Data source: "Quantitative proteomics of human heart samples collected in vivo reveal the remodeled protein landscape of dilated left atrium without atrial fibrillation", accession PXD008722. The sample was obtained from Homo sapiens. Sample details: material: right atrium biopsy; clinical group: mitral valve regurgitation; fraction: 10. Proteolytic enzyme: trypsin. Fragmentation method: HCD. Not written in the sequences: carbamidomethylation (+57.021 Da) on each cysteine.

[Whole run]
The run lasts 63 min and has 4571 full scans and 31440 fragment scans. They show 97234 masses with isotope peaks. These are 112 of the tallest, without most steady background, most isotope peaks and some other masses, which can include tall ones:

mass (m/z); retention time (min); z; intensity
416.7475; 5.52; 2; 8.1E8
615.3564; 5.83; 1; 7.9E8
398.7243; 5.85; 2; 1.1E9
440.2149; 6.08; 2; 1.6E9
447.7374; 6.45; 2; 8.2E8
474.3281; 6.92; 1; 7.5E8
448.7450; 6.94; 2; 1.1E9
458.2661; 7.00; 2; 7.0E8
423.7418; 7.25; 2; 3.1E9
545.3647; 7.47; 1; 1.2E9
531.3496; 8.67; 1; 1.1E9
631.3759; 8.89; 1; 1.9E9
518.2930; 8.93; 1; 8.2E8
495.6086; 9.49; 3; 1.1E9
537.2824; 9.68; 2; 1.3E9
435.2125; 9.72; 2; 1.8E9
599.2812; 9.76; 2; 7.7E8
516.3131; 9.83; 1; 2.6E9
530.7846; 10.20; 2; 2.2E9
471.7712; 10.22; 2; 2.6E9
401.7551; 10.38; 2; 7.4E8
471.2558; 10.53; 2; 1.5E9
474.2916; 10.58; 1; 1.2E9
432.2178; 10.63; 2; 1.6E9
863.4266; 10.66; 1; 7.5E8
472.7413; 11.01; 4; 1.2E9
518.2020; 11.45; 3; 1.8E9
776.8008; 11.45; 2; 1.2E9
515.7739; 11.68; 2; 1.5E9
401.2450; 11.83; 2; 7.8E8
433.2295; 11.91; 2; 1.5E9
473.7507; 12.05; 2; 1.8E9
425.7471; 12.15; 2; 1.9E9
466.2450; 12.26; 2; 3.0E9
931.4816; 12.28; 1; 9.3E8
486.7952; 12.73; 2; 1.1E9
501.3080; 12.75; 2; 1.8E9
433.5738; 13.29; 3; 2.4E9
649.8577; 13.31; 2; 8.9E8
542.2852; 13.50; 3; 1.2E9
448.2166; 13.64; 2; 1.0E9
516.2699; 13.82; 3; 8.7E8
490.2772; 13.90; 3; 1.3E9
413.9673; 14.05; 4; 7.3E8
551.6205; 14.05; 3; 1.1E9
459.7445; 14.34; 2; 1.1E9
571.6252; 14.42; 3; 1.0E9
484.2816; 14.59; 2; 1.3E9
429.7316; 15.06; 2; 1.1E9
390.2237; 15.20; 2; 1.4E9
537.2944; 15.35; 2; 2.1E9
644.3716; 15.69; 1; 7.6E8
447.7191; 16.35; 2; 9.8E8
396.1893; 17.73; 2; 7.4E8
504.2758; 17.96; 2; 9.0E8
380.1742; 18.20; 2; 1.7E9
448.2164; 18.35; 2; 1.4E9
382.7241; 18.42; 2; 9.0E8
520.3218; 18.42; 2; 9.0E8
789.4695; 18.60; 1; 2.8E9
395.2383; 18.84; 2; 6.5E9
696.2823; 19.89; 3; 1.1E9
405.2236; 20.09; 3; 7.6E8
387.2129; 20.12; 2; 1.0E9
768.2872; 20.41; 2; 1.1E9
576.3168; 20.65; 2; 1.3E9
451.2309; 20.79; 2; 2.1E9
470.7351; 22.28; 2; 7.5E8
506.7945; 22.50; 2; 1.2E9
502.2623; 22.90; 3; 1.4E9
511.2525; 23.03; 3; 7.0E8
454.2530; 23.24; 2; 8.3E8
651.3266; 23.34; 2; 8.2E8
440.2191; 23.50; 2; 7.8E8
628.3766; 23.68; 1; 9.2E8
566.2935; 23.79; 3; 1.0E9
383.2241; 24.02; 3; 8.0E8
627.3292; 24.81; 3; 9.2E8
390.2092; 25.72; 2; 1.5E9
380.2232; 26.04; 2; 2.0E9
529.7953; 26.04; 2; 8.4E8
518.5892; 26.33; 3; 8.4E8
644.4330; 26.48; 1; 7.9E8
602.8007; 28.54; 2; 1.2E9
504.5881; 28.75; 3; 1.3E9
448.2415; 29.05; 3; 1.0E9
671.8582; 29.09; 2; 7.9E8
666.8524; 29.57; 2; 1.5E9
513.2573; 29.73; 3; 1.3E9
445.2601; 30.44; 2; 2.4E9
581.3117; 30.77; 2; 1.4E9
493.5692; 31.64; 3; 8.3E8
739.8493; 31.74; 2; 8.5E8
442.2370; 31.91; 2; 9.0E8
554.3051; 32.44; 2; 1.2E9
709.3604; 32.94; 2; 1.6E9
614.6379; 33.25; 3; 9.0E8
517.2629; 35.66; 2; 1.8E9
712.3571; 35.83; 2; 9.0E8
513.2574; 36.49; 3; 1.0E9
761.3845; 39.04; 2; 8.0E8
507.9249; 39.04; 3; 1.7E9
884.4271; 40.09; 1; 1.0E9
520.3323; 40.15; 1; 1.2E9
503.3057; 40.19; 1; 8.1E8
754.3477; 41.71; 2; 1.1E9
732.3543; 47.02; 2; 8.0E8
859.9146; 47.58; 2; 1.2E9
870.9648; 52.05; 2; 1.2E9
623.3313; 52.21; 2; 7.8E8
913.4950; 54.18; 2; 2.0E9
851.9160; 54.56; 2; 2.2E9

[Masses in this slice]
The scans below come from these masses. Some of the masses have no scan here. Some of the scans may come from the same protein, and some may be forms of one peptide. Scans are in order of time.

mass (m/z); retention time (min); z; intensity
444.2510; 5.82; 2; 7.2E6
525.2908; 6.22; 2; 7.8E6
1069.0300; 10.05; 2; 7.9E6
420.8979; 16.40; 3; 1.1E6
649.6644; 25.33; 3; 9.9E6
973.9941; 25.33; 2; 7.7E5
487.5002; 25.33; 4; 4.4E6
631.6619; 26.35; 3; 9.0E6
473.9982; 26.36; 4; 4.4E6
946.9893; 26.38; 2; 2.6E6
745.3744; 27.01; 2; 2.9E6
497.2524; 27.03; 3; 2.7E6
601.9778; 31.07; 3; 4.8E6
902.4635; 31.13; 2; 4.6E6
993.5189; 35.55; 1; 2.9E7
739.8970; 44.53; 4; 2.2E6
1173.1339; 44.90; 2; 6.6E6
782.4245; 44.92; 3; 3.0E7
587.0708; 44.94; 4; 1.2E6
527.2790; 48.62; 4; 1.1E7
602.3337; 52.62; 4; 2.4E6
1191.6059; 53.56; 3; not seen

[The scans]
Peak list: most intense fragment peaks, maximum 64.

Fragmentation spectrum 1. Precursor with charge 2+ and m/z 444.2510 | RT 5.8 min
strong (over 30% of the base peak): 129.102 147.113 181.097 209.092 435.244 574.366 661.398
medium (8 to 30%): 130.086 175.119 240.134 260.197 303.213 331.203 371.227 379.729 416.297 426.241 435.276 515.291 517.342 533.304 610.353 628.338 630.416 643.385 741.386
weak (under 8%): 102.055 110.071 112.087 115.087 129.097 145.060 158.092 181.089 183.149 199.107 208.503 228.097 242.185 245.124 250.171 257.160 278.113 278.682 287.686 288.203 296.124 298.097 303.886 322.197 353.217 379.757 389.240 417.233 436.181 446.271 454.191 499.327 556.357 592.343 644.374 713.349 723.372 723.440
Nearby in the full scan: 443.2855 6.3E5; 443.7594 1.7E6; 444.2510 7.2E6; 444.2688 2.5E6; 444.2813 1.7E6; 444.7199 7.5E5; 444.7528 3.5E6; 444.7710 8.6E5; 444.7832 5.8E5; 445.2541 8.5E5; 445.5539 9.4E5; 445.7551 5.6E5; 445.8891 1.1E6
Plausible peptides: {"EPSGTLRK": "99%"}
Source protein: Small ribosomal subunit protein mS22 (MRPS22, P82650)
Marked peaks:
147.11,y1+ +K
303.21,y2+ +R
416.30,y3+ +L
517.34,y4+ +T
574.37,y5+ +G
287.69,y5++
661.40,y6+ +S
331.20,y6++
379.73,y7++ +P
741.39,b7+
129.10,y1-H2O+
130.09,y1-NH3+
250.17,y4-H2O++
556.36,y5-H2O+
278.68,y5-H2O++
643.39,y6-H2O+
644.37,y6-NH3+
322.20,y6-H2O++
209.09,b2-H2O+
296.12,b3-H2O+
454.19,b5-H2O+
723.37,b7-H2O+
102.06,a1+
199.11,a2+
435.24,precursor-H2O++
145.06,internal SG
112.09,Imm-R-NH3

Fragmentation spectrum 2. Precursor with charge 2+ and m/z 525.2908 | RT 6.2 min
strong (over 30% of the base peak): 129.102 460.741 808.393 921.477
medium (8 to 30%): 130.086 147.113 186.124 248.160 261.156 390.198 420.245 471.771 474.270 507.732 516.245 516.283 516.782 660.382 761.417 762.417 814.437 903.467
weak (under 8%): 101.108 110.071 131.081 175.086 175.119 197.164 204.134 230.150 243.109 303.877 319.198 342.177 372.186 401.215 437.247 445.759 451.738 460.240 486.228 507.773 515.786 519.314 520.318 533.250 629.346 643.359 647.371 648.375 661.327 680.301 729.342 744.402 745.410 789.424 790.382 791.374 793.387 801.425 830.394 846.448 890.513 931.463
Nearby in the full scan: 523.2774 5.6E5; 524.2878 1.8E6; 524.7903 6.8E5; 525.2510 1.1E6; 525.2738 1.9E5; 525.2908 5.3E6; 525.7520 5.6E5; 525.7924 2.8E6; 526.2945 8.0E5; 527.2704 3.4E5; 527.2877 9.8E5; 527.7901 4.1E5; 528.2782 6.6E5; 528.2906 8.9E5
Plausible peptides: {"KIFRDEGGK": "99%"}
Source protein: ADP/ATP translocase 3 (SLC25A6, P12236)
Marked peaks:
147.11,y1+ +K
204.13,y2+ +G
261.16,y3+ +G
390.20,y4+ +E
661.33,y6+ +RD
808.39,y7+ +F
921.48,y8+ +I
660.38,b5+
789.42,b6+ +E
846.45,b7+ +G
903.47,b8+ +G
129.10,y1-H2O+
130.09,y1-NH3+
186.12,y2-H2O+
372.19,y4-H2O+
790.38,y7-H2O+
791.37,y7-NH3+
643.36,b5-NH3+
101.11,a1+
516.28,precursor-H2O++
516.78,precursor-NH3++

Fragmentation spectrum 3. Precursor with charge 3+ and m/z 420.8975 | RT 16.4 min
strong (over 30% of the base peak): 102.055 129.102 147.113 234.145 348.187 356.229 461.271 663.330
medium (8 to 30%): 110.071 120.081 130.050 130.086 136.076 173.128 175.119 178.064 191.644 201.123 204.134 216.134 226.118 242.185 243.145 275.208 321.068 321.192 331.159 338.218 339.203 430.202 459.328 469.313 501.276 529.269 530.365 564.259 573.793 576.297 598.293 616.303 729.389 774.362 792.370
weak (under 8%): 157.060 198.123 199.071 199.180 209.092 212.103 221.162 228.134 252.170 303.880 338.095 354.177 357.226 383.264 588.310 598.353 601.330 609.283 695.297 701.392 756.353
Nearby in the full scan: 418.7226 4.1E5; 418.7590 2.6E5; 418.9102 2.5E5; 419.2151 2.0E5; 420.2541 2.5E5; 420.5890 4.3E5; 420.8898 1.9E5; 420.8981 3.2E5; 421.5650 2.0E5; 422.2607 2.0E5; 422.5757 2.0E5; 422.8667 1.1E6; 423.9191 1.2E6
Plausible peptides: {"NKLIESDLNSK": "99%"}
Source protein: Protein phosphatase 1 regulatory subunit 12B (PPP1R12B, O60237)
Marked peaks:
147.11,y1+ +K
234.15,y2+ +S
348.19,y3+ +N
461.27,y4+ +L
576.30,y5+ +D
663.33,y6+ +S
792.37,y7+ +E
243.15,b2+ +NK
356.23,b3+ +L
469.31,b4+ +I
598.35,b5+ +E
129.10,y1-H2O+
130.09,y1-NH3+
216.13,y2-H2O+
331.16,y3-NH3+
774.36,y7-H2O+
226.12,b2-NH3+
338.22,b3-H2O+
339.20,b3-NH3+
228.13,internal LN
242.19,internal KL
102.06,Imm-E

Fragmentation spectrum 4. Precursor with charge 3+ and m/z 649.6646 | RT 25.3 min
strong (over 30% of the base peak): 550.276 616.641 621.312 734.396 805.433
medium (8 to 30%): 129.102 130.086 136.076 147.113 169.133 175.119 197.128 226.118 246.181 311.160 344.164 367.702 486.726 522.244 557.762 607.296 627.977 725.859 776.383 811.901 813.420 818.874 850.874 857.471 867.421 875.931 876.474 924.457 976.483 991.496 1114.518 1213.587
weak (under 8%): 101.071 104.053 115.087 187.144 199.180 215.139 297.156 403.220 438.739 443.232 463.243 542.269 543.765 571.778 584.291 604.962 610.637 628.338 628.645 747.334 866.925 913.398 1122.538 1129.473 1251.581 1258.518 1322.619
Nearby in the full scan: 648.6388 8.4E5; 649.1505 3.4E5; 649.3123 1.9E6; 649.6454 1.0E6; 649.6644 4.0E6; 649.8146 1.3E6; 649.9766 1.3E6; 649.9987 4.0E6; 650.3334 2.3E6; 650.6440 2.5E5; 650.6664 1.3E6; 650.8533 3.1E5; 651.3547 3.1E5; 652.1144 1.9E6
Plausible peptides: {"VPQATKAEMDAAIASCKR": "99%"}
Source protein: Methylmalonate-semialdehyde/malonate-semialdehyde dehydrogenase [acylating], mitochondrial (ALDH6A1, Q02252)
Marked peaks:
175.12,y1+ +R
463.24,y3+ +CK
550.28,y4+ +S
621.31,y5+ +A
311.16,y5++
734.40,y6+ +I
367.70,y6++
805.43,y7+ +A
403.22,y7++
876.47,y8+ +A
438.74,y8++
991.50,y9+ +D
1122.54,y10+ +M
1251.58,y11+ +E
1322.62,y12+ +A
725.86,y13++ +K
776.38,y14++ +T
811.90,y15++ +A
875.93,y16++ +Q
584.29,y16+++
924.46,y17++ +P
616.64,y17+++
197.13,b2+ +VP
571.78,b11++
1213.59,b12+ +A
607.30,b12++
866.93,y16-H2O++
867.42,y16-NH3++
169.13,a2+
226.12,internal PQ
297.16,internal PQA
101.07,Imm-Q
104.05,Imm-M

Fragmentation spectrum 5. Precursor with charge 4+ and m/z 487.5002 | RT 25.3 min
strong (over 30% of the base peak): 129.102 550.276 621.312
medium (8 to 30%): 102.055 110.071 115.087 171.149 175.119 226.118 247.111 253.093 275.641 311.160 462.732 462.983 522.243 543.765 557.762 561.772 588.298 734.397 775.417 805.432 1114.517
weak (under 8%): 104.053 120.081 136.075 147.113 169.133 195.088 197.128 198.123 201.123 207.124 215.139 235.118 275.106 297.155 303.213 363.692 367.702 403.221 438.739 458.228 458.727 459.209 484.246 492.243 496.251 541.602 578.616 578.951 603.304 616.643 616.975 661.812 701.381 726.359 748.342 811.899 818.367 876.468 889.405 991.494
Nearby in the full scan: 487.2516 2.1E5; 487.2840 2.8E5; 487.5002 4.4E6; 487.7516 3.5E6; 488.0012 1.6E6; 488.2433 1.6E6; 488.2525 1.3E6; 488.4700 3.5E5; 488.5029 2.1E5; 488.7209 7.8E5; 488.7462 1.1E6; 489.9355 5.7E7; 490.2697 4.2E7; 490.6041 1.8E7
Same neutral mass as scan 4, in a different charge state and at about the same time. Recurring here: scan 4's y6++, y7+, y7++, y8+, y8++, y9+, y15++ and y17+++.
Plausible peptides: {"VPQATKAEMDAAIASCKR": "99%"}
Source protein: Methylmalonate-semialdehyde/malonate-semialdehyde dehydrogenase [acylating], mitochondrial (ALDH6A1, Q02252)
Marked peaks:
175.12,y1+ +R
303.21,y2+ +K
550.28,y4+ +SC
275.64,y4++
621.31,y5+ +A
311.16,y5++
734.40,y6+ +I
367.70,y6++
805.43,y7+ +A
403.22,y7++
876.47,y8+ +A
438.74,y8++
991.49,y9+ +D
496.25,y9++
561.77,y10++ +M
661.81,y12++ +AE
484.25,y13+++ +K
811.90,y15++ +AT
541.60,y15+++
616.64,y17+++ +PQ
462.73,y17++++
197.13,b2+ +VP
603.30,y5-H2O+
169.13,a2+
198.12,internal PQ-CO
226.12,internal PQ
297.16,internal PQA
102.06,Imm-E
104.05,Imm-M
462.98,y17++++ M+1
616.98,y17+++ M+1

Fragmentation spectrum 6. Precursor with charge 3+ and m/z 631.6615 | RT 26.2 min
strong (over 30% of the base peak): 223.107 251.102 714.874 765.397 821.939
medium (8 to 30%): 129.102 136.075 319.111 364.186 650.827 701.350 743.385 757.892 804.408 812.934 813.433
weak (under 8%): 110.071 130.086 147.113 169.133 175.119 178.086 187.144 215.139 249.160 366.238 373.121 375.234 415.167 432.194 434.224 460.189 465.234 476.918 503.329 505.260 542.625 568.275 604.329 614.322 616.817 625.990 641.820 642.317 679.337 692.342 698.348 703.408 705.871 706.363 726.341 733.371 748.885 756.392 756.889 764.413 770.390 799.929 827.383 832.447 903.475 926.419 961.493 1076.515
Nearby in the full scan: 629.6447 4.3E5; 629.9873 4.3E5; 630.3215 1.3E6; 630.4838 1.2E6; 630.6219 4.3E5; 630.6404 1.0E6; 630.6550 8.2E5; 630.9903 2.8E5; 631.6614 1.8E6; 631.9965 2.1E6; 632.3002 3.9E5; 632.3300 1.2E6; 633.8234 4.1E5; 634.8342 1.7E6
Plausible peptides: {"SYLTPVRDEEAESLRK": "99%"}
Source protein: Protein phosphatase 1 regulatory subunit 12B (PPP1R12B, O60237)
Marked peaks:
147.11,y1+ +K
503.33,y4+ +SLR
703.41,y6+ +AE
832.45,y7+ +E
961.49,y8+ +E
1076.52,y9+ +D
616.82,y10++ +R
714.87,y12++ +PV
765.40,y13++ +T
821.94,y14++ +L
903.48,y15++ +Y
251.10,b2+ +SY
364.19,b3+ +L
465.23,b4+ +T
129.10,y1-H2O+
130.09,y1-NH3+
705.87,y12-H2O++
706.36,y12-NH3++
756.39,y13-H2O++
756.89,y13-NH3++
812.93,y14-H2O++
813.43,y14-NH3++
223.11,a2+
625.99,precursor-NH3+++
187.14,internal LT-CO
215.14,internal LT
726.34,internal PVRDEE
136.08,Imm-Y

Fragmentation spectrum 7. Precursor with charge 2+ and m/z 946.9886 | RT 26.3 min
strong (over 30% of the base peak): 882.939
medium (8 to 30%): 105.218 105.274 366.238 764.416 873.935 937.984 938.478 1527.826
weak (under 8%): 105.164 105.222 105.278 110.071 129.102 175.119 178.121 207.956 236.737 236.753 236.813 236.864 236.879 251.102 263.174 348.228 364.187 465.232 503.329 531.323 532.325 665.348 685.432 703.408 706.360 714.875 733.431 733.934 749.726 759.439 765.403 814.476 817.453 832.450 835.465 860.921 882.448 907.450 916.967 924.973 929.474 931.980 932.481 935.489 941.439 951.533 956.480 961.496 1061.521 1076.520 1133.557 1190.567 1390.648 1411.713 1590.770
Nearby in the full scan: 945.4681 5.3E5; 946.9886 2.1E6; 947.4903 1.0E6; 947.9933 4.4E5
Same neutral mass as scan 6, in a different charge state and at about the same time. Recurring here: that scan's b4+, y4+, y6+, y7+, y8+, y9+, y12++ and y13++.
Plausible peptides: {"SYLTPVRDEEAESLRK": "99%"}
Source protein: Protein phosphatase 1 regulatory subunit 12B (PPP1R12B, O60237)
Marked peaks:
503.33,y4+
703.41,y6+ +AE
832.45,y7+ +E
961.50,y8+ +E
1076.52,y9+ +D
714.88,y12++ +PVR
765.40,y13++ +T
251.10,b2+ +SY
364.19,b3+ +L
465.23,b4+ +T
817.45,b7+ +PVR
932.48,b8+ +D
1061.52,b9+ +E
1190.57,b10+ +E
1390.65,b12+ +AE
1590.77,b14+ +SL
873.94,b15++ +R
129.10,y1-H2O+
1411.71,y12-NH3+
706.36,y12-NH3++
937.98,precursor-H2O++
938.48,precursor-NH3++

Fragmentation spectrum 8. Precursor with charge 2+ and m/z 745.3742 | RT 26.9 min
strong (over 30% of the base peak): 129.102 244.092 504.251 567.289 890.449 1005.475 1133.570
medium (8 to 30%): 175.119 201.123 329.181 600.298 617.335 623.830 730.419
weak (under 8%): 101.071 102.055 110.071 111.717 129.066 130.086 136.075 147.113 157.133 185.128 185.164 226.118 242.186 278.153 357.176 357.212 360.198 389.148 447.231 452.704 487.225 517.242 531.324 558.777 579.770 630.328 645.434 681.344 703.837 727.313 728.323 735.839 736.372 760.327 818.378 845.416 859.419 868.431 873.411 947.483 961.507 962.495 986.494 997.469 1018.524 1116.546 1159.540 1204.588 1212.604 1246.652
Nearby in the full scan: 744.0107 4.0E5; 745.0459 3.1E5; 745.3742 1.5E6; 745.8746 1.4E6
Plausible peptides: {"GADIKDCLIGSGQR": "99%"}
Source protein: Translation initiation factor eIF2B subunit gamma (EIF2B3, Q9NR50)
Marked peaks:
175.12,y1+ +R
360.20,y3+ +GQ
447.23,y4+ +S
504.25,y5+ +G
617.34,y6+ +I
730.42,y7+ +L
890.45,y8+ +C
1005.48,y9+ +D
1133.57,y10+ +K
567.29,y10++
1246.65,y11+ +I
623.83,y11++
681.34,y12++ +D
129.07,b2+ +GA
244.09,b3+ +D
357.18,b4+ +I
600.30,b6+ +KD
760.33,b7+ +C
873.41,b8+ +L
986.49,b9+ +I
487.23,y5-NH3+
1116.55,y10-NH3+
558.78,y10-NH3++
101.07,a2+
329.18,a4+
845.42,a8+
736.37,precursor-H2O++
242.19,internal IK
357.21,internal DIK
389.15,internal DCL
517.24,internal IKDC

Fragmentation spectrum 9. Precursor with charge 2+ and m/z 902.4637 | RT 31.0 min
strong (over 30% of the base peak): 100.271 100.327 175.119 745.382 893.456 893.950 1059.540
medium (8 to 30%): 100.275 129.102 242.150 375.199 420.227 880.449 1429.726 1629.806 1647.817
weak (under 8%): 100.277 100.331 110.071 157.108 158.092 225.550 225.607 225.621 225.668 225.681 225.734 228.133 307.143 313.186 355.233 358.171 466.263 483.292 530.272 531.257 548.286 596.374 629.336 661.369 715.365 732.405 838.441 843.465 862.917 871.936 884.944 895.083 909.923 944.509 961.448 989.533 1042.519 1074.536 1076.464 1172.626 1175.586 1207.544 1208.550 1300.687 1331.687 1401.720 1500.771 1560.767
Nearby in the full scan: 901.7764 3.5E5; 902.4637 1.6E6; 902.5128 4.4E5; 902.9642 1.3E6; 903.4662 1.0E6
Plausible peptides: {"RSTQGVTLTDLQEAER": "99%"}
Source protein: Protein phosphatase 1 regulatory subunit 12B (PPP1R12B, O60237)
Marked peaks:
175.12,y1+ +R
375.20,y3+ +AE
745.38,y6+ +LQE
961.45,y8+ +TD
1074.54,y9+ +L
1175.59,y10+ +T
1331.69,y12+ +GV
1560.77,y14+ +TQ
1647.82,y15+ +S
530.27,b5+
629.34,b6+ +V
843.47,b8+ +TL
944.51,b9+ +T
1059.54,b10+ +D
1172.63,b11+ +L
1300.69,b12+ +Q
1429.73,b13+ +E
715.37,b13++
1500.77,b14+ +A
1629.81,b15+ +E
157.11,y1-H2O+
158.09,y1-NH3+
358.17,y3-NH3+
1042.52,b10-NH3+
893.46,precursor-H2O++
893.95,precursor-NH3++
242.15,internal LQ

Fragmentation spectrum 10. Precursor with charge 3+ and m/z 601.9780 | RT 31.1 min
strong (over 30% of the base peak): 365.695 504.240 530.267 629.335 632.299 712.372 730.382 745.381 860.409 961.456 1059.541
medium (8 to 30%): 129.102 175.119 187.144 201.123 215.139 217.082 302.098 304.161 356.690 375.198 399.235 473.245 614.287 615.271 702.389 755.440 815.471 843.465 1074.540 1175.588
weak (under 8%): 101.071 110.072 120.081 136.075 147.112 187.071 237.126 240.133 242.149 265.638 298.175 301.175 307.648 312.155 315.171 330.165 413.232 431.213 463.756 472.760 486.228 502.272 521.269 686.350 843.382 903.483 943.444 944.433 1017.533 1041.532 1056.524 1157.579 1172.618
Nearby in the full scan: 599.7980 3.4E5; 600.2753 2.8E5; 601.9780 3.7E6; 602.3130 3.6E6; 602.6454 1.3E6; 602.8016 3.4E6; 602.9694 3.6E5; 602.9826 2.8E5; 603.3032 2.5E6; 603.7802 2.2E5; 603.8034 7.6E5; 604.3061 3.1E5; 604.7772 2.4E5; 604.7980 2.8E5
Same neutral mass as scan 9, in a different charge state and at about the same time. The peaks in common include scan 9's b10+, b11+, y1+, y3+, y6+, y8+, y9+ and y10+.
Plausible peptides: {"RSTQGVTLTDLQEAER": "99%"}
Source protein: Protein phosphatase 1 regulatory subunit 12B (PPP1R12B, O60237)
Marked peaks:
175.12,y1+ +R
304.16,y2+ +E
375.20,y3+ +A
504.24,y4+ +E
632.30,y5+ +Q
745.38,y6+ +L
860.41,y7+ +D
961.46,y8+ +T
1074.54,y9+ +L
1175.59,y10+ +T
473.25,b4+
237.13,b4++
530.27,b5+ +G
265.64,b5++
629.34,b6+ +V
315.17,b6++
730.38,b7+ +T
365.70,b7++
843.47,b8+ +L
472.76,b9++ +T
1059.54,b10+ +D
1172.62,b11+ +L
486.23,y4-H2O+
614.29,y5-H2O+
615.27,y5-NH3+
307.65,y5-H2O++
843.38,y7-NH3+
943.44,y8-H2O+
944.43,y8-NH3+
1056.52,y9-H2O+
1157.58,y10-H2O+
712.37,b7-H2O+
356.69,b7-H2O++
413.23,b8-H2O++
463.76,b9-H2O++
1041.53,b10-H2O+
521.27,b10-H2O++
502.27,a5+
702.39,a7+
815.47,a8+
187.14,internal TL-CO
201.12,internal VT
215.14,internal TL
217.08,internal TD
242.15,internal LQ
312.16,internal LTD-H2O
330.17,internal LTD
431.21,internal TLTD
101.07,Imm-Q

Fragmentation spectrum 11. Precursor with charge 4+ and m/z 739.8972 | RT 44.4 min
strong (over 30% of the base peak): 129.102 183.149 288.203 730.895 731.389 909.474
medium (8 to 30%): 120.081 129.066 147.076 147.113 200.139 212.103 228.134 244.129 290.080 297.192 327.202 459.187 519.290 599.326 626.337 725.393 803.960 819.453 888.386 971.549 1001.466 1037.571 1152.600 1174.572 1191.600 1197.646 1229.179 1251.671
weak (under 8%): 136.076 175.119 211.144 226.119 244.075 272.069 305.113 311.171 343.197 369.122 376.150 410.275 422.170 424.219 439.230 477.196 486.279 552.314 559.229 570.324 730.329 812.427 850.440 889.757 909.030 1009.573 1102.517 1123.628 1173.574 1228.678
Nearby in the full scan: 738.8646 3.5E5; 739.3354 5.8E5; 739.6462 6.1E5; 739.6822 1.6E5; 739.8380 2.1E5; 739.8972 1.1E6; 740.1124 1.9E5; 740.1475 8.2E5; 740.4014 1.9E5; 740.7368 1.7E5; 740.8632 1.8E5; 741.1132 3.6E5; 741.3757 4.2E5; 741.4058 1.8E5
Plausible peptides: {"ECPIPNVQNSPIPAKLPEPVKASEAAAK picked at isotope +1": "90%"}
Source protein: AP2-associated protein kinase 1 (AAK1, Q2M2I8)
Marked peaks:
147.11,y1+ +K
971.55,y10+
486.28,y10++
1197.65,y12+ +PE
599.33,y12++
803.96,y16++
909.03,y18++ +PI
1009.57,y20++ +NS
1228.68,y24++
819.45,y24+++
290.08,b2+ +EC
129.10,y1-H2O+
200.14,y2-H2O+
343.20,y4-NH3+
272.07,b2-H2O+
369.12,b3-H2O+
1229.18,y24++ M+1

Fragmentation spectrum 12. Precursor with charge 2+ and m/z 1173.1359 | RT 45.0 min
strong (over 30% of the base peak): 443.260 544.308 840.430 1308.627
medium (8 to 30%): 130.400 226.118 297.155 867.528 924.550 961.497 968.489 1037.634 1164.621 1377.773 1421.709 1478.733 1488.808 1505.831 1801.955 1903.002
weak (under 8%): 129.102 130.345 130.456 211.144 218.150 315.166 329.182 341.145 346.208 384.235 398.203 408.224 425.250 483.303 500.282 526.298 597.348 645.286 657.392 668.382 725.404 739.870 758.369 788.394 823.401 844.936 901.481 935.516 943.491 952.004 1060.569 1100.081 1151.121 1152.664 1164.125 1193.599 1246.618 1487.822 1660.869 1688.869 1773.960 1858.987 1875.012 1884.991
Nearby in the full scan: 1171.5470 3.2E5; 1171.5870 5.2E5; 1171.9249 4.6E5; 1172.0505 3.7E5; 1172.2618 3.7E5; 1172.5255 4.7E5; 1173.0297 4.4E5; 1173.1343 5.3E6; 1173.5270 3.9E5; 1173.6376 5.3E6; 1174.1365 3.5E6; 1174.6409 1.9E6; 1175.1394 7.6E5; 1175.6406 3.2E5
Plausible peptides: {"NLRVNAGDQPGADLGPLITPQAK": "99%"}
Source protein: Methylmalonate-semialdehyde/malonate-semialdehyde dehydrogenase [acylating], mitochondrial (ALDH6A1, Q02252)
Marked peaks:
218.15,y2+ +AK
346.21,y3+ +Q
443.26,y4+ +P
544.31,y5+ +T
657.39,y6+ +I
867.53,y8+ +PL
924.55,y9+ +G
1037.63,y10+ +L
1152.66,y11+ +D
1377.77,y14+ +PGA
1505.83,y15+ +Q
384.24,b3+ +NLR
483.30,b4+ +V
597.35,b5+ +N
668.38,b6+ +A
725.40,b7+ +G
840.43,b8+ +D
968.49,b9+ +Q
1193.60,b12+ +PGA
1308.63,b13+ +D
1421.71,b14+ +L
1478.73,b15+ +G
739.87,b15++
788.39,b16++ +P
1688.87,b17+ +L
844.94,b17++
1801.96,b18+ +I
901.48,b18++
1903.00,b19+ +T
952.00,b19++
1100.08,b22++ +PQA
129.10,y1-H2O+
329.18,y3-NH3+
425.25,y4-H2O+
526.30,y5-H2O+
1487.82,y15-H2O+
1488.81,y15-NH3+
823.40,b8-NH3+
1884.99,b19-H2O+
943.49,b19-NH3++
1660.87,a17+
1773.96,a18+
1875.01,a19+
1164.13,precursor-H2O++
1164.62,precursor-NH3++
211.14,internal PL
226.12,internal QP
297.16,internal PQA
341.15,internal DQP
398.20,internal TPQA

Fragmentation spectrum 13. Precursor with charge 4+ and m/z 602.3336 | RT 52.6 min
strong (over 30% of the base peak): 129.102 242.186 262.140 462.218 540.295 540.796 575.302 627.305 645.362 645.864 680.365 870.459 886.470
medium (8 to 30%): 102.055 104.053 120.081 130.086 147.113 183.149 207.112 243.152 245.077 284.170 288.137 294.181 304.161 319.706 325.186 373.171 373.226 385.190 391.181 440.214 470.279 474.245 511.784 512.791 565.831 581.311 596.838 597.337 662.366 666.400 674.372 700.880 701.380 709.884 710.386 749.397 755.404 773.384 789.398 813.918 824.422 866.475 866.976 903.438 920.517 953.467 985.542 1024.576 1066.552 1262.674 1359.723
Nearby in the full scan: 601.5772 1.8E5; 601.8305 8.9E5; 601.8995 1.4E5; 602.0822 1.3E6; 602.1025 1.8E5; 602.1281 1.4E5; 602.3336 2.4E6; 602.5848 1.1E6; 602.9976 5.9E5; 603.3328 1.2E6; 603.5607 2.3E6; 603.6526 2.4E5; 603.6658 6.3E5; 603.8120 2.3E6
Plausible peptides: {"LKMPPVLEERVPINDVLAEDK picked at isotope +1": "99%"}
Source protein: Small ribosomal subunit protein mS22 (MRPS22, P82650)
Marked peaks:
147.11,y1+ +K
262.14,y2+ +D
391.18,y3+ +E
462.22,y4+ +A
575.30,y5+ +L
674.37,y6+ +V
789.40,y7+ +D
903.44,y8+ +N
749.40,y13++
813.92,y14++ +E
870.46,y15++ +L
242.19,b2+ +LK
373.23,b3+ +M
470.28,b4+ +P
284.17,b5++ +P
666.40,b6+ +V
597.34,b10++
866.48,b15++
129.10,y1-H2O+
130.09,y1-NH3+
373.17,y3-H2O+
294.18,internal PPV
325.19,internal PIN
440.21,internal PIND
102.06,Imm-E
104.05,Imm-M
866.98,b15++ M+1

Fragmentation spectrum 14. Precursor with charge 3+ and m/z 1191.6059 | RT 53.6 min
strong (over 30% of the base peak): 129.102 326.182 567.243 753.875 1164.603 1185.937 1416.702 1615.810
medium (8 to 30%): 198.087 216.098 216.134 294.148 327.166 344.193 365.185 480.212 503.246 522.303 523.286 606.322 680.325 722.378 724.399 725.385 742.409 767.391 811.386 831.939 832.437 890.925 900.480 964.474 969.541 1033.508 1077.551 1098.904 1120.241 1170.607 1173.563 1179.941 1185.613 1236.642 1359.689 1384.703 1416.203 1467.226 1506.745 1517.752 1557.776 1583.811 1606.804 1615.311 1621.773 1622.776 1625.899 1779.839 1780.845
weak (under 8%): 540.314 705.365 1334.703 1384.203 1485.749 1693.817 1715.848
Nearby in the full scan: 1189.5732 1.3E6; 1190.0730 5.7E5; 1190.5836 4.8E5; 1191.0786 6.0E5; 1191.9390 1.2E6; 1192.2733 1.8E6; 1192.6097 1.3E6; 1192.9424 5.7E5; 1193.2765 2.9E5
Plausible peptides: {"QSKPVTTPEEIAQVATISAN[+0.9840]GDKEIGNIISDAM[+15.9949]K": "90%"}
Source protein: 60 kDa heat shock protein, mitochondrial (HSPD1, P10809)
Marked peaks:
294.15,y2+ +M[+15.9949]K
365.19,y3+ +A
480.21,y4+ +D
567.24,y5+ +S
680.33,y6+ +I
964.47,y9+ +GNI
1077.55,y10+ +I
1334.70,y12+ +KE
1506.75,y14+ +GD
753.88,y14++
1621.77,y15+ +N[+0.9840]
811.39,y15++
1779.84,y17+ +SA
1416.20,y27++
1615.31,y31++
216.10,b2+ +QS
344.19,b3+ +K
540.31,b5+ +PV
742.41,b7+ +TT
705.37,b13++
129.10,y1-H2O+
503.25,y5-CH4SO+
900.48,y9-CH4SO+
1715.85,y17-CH4SO+
1384.20,y27-CH4SO++
1557.78,y30-H2O++
1606.80,y31-NH3++
198.09,b2-H2O+
326.18,b3-H2O+
327.17,b3-NH3+
522.30,b5-H2O+
523.29,b5-NH3+
724.40,b7-H2O+
725.39,b7-NH3+
831.94,b16-H2O++
832.44,b16-NH3++
1185.94,precursor-NH3+++
216.13,internal SK
1384.70,y27-CH4SO++ M+1
1416.70,y27++ M+1
1622.78,y15+ M+1
1780.85,y17+ M+1

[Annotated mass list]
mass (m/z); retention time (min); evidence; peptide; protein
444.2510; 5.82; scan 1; EPSGTLRK; MRPS22
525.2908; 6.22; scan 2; KIFRDEGGK; SLC25A6
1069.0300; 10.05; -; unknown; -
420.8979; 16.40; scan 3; NKLIESDLNSK; PPP1R12B
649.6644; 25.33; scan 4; VPQATKAEMDAAIASCKR; ALDH6A1
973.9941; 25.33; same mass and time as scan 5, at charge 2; VPQATKAEMDAAIASCKR; ALDH6A1
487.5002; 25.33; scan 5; VPQATKAEMDAAIASCKR; ALDH6A1
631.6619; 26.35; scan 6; SYLTPVRDEEAESLRK; PPP1R12B
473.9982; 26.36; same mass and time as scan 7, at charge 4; SYLTPVRDEEAESLRK; PPP1R12B
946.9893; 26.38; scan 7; SYLTPVRDEEAESLRK; PPP1R12B
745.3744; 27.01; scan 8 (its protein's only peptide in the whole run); GADIKDCLIGSGQR; EIF2B3 (rests on one peptide)
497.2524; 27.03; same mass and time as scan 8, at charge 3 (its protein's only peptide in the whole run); GADIKDCLIGSGQR; EIF2B3 (rests on one peptide)
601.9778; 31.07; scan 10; RSTQGVTLTDLQEAER; PPP1R12B
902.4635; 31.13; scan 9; RSTQGVTLTDLQEAER; PPP1R12B
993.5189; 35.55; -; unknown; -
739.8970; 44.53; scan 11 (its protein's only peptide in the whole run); ECPIPNVQNSPIPAKLPEPVKASEAAAK picked at isotope +1; AAK1 (rests on one peptide)
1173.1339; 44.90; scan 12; NLRVNAGDQPGADLGPLITPQAK; ALDH6A1
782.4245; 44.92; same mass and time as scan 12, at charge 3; NLRVNAGDQPGADLGPLITPQAK; ALDH6A1
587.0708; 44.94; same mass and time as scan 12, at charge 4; NLRVNAGDQPGADLGPLITPQAK; ALDH6A1
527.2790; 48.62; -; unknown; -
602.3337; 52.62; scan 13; LKMPPVLEERVPINDVLAEDK picked at isotope +1; MRPS22
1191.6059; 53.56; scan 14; QSKPVTTPEEIAQVATISAN[+0.9840]GDKEIGNIISDAM[+15.9949]K; HSPD1

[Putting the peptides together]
- Scans 1 and 13: 2 peptides of Small ribosomal subunit protein mS22 (MRPS22, P82650). These scans cover residues 126-146 and 176-183 of its 360 residues.
- Scans 3, 6, 7, 9 and 10: 3 peptides of Protein phosphatase 1 regulatory subunit 12B (PPP1R12B, O60237). These scans cover residues 316-326, 618-633 and 644-659 of its 982 residues.
- Scans 4, 5 and 12: 2 peptides of Methylmalonate-semialdehyde/malonate-semialdehyde dehydrogenase [acylating], mitochondrial (ALDH6A1, Q02252). These scans cover residues 71-88 and 342-364 of its 535 residues.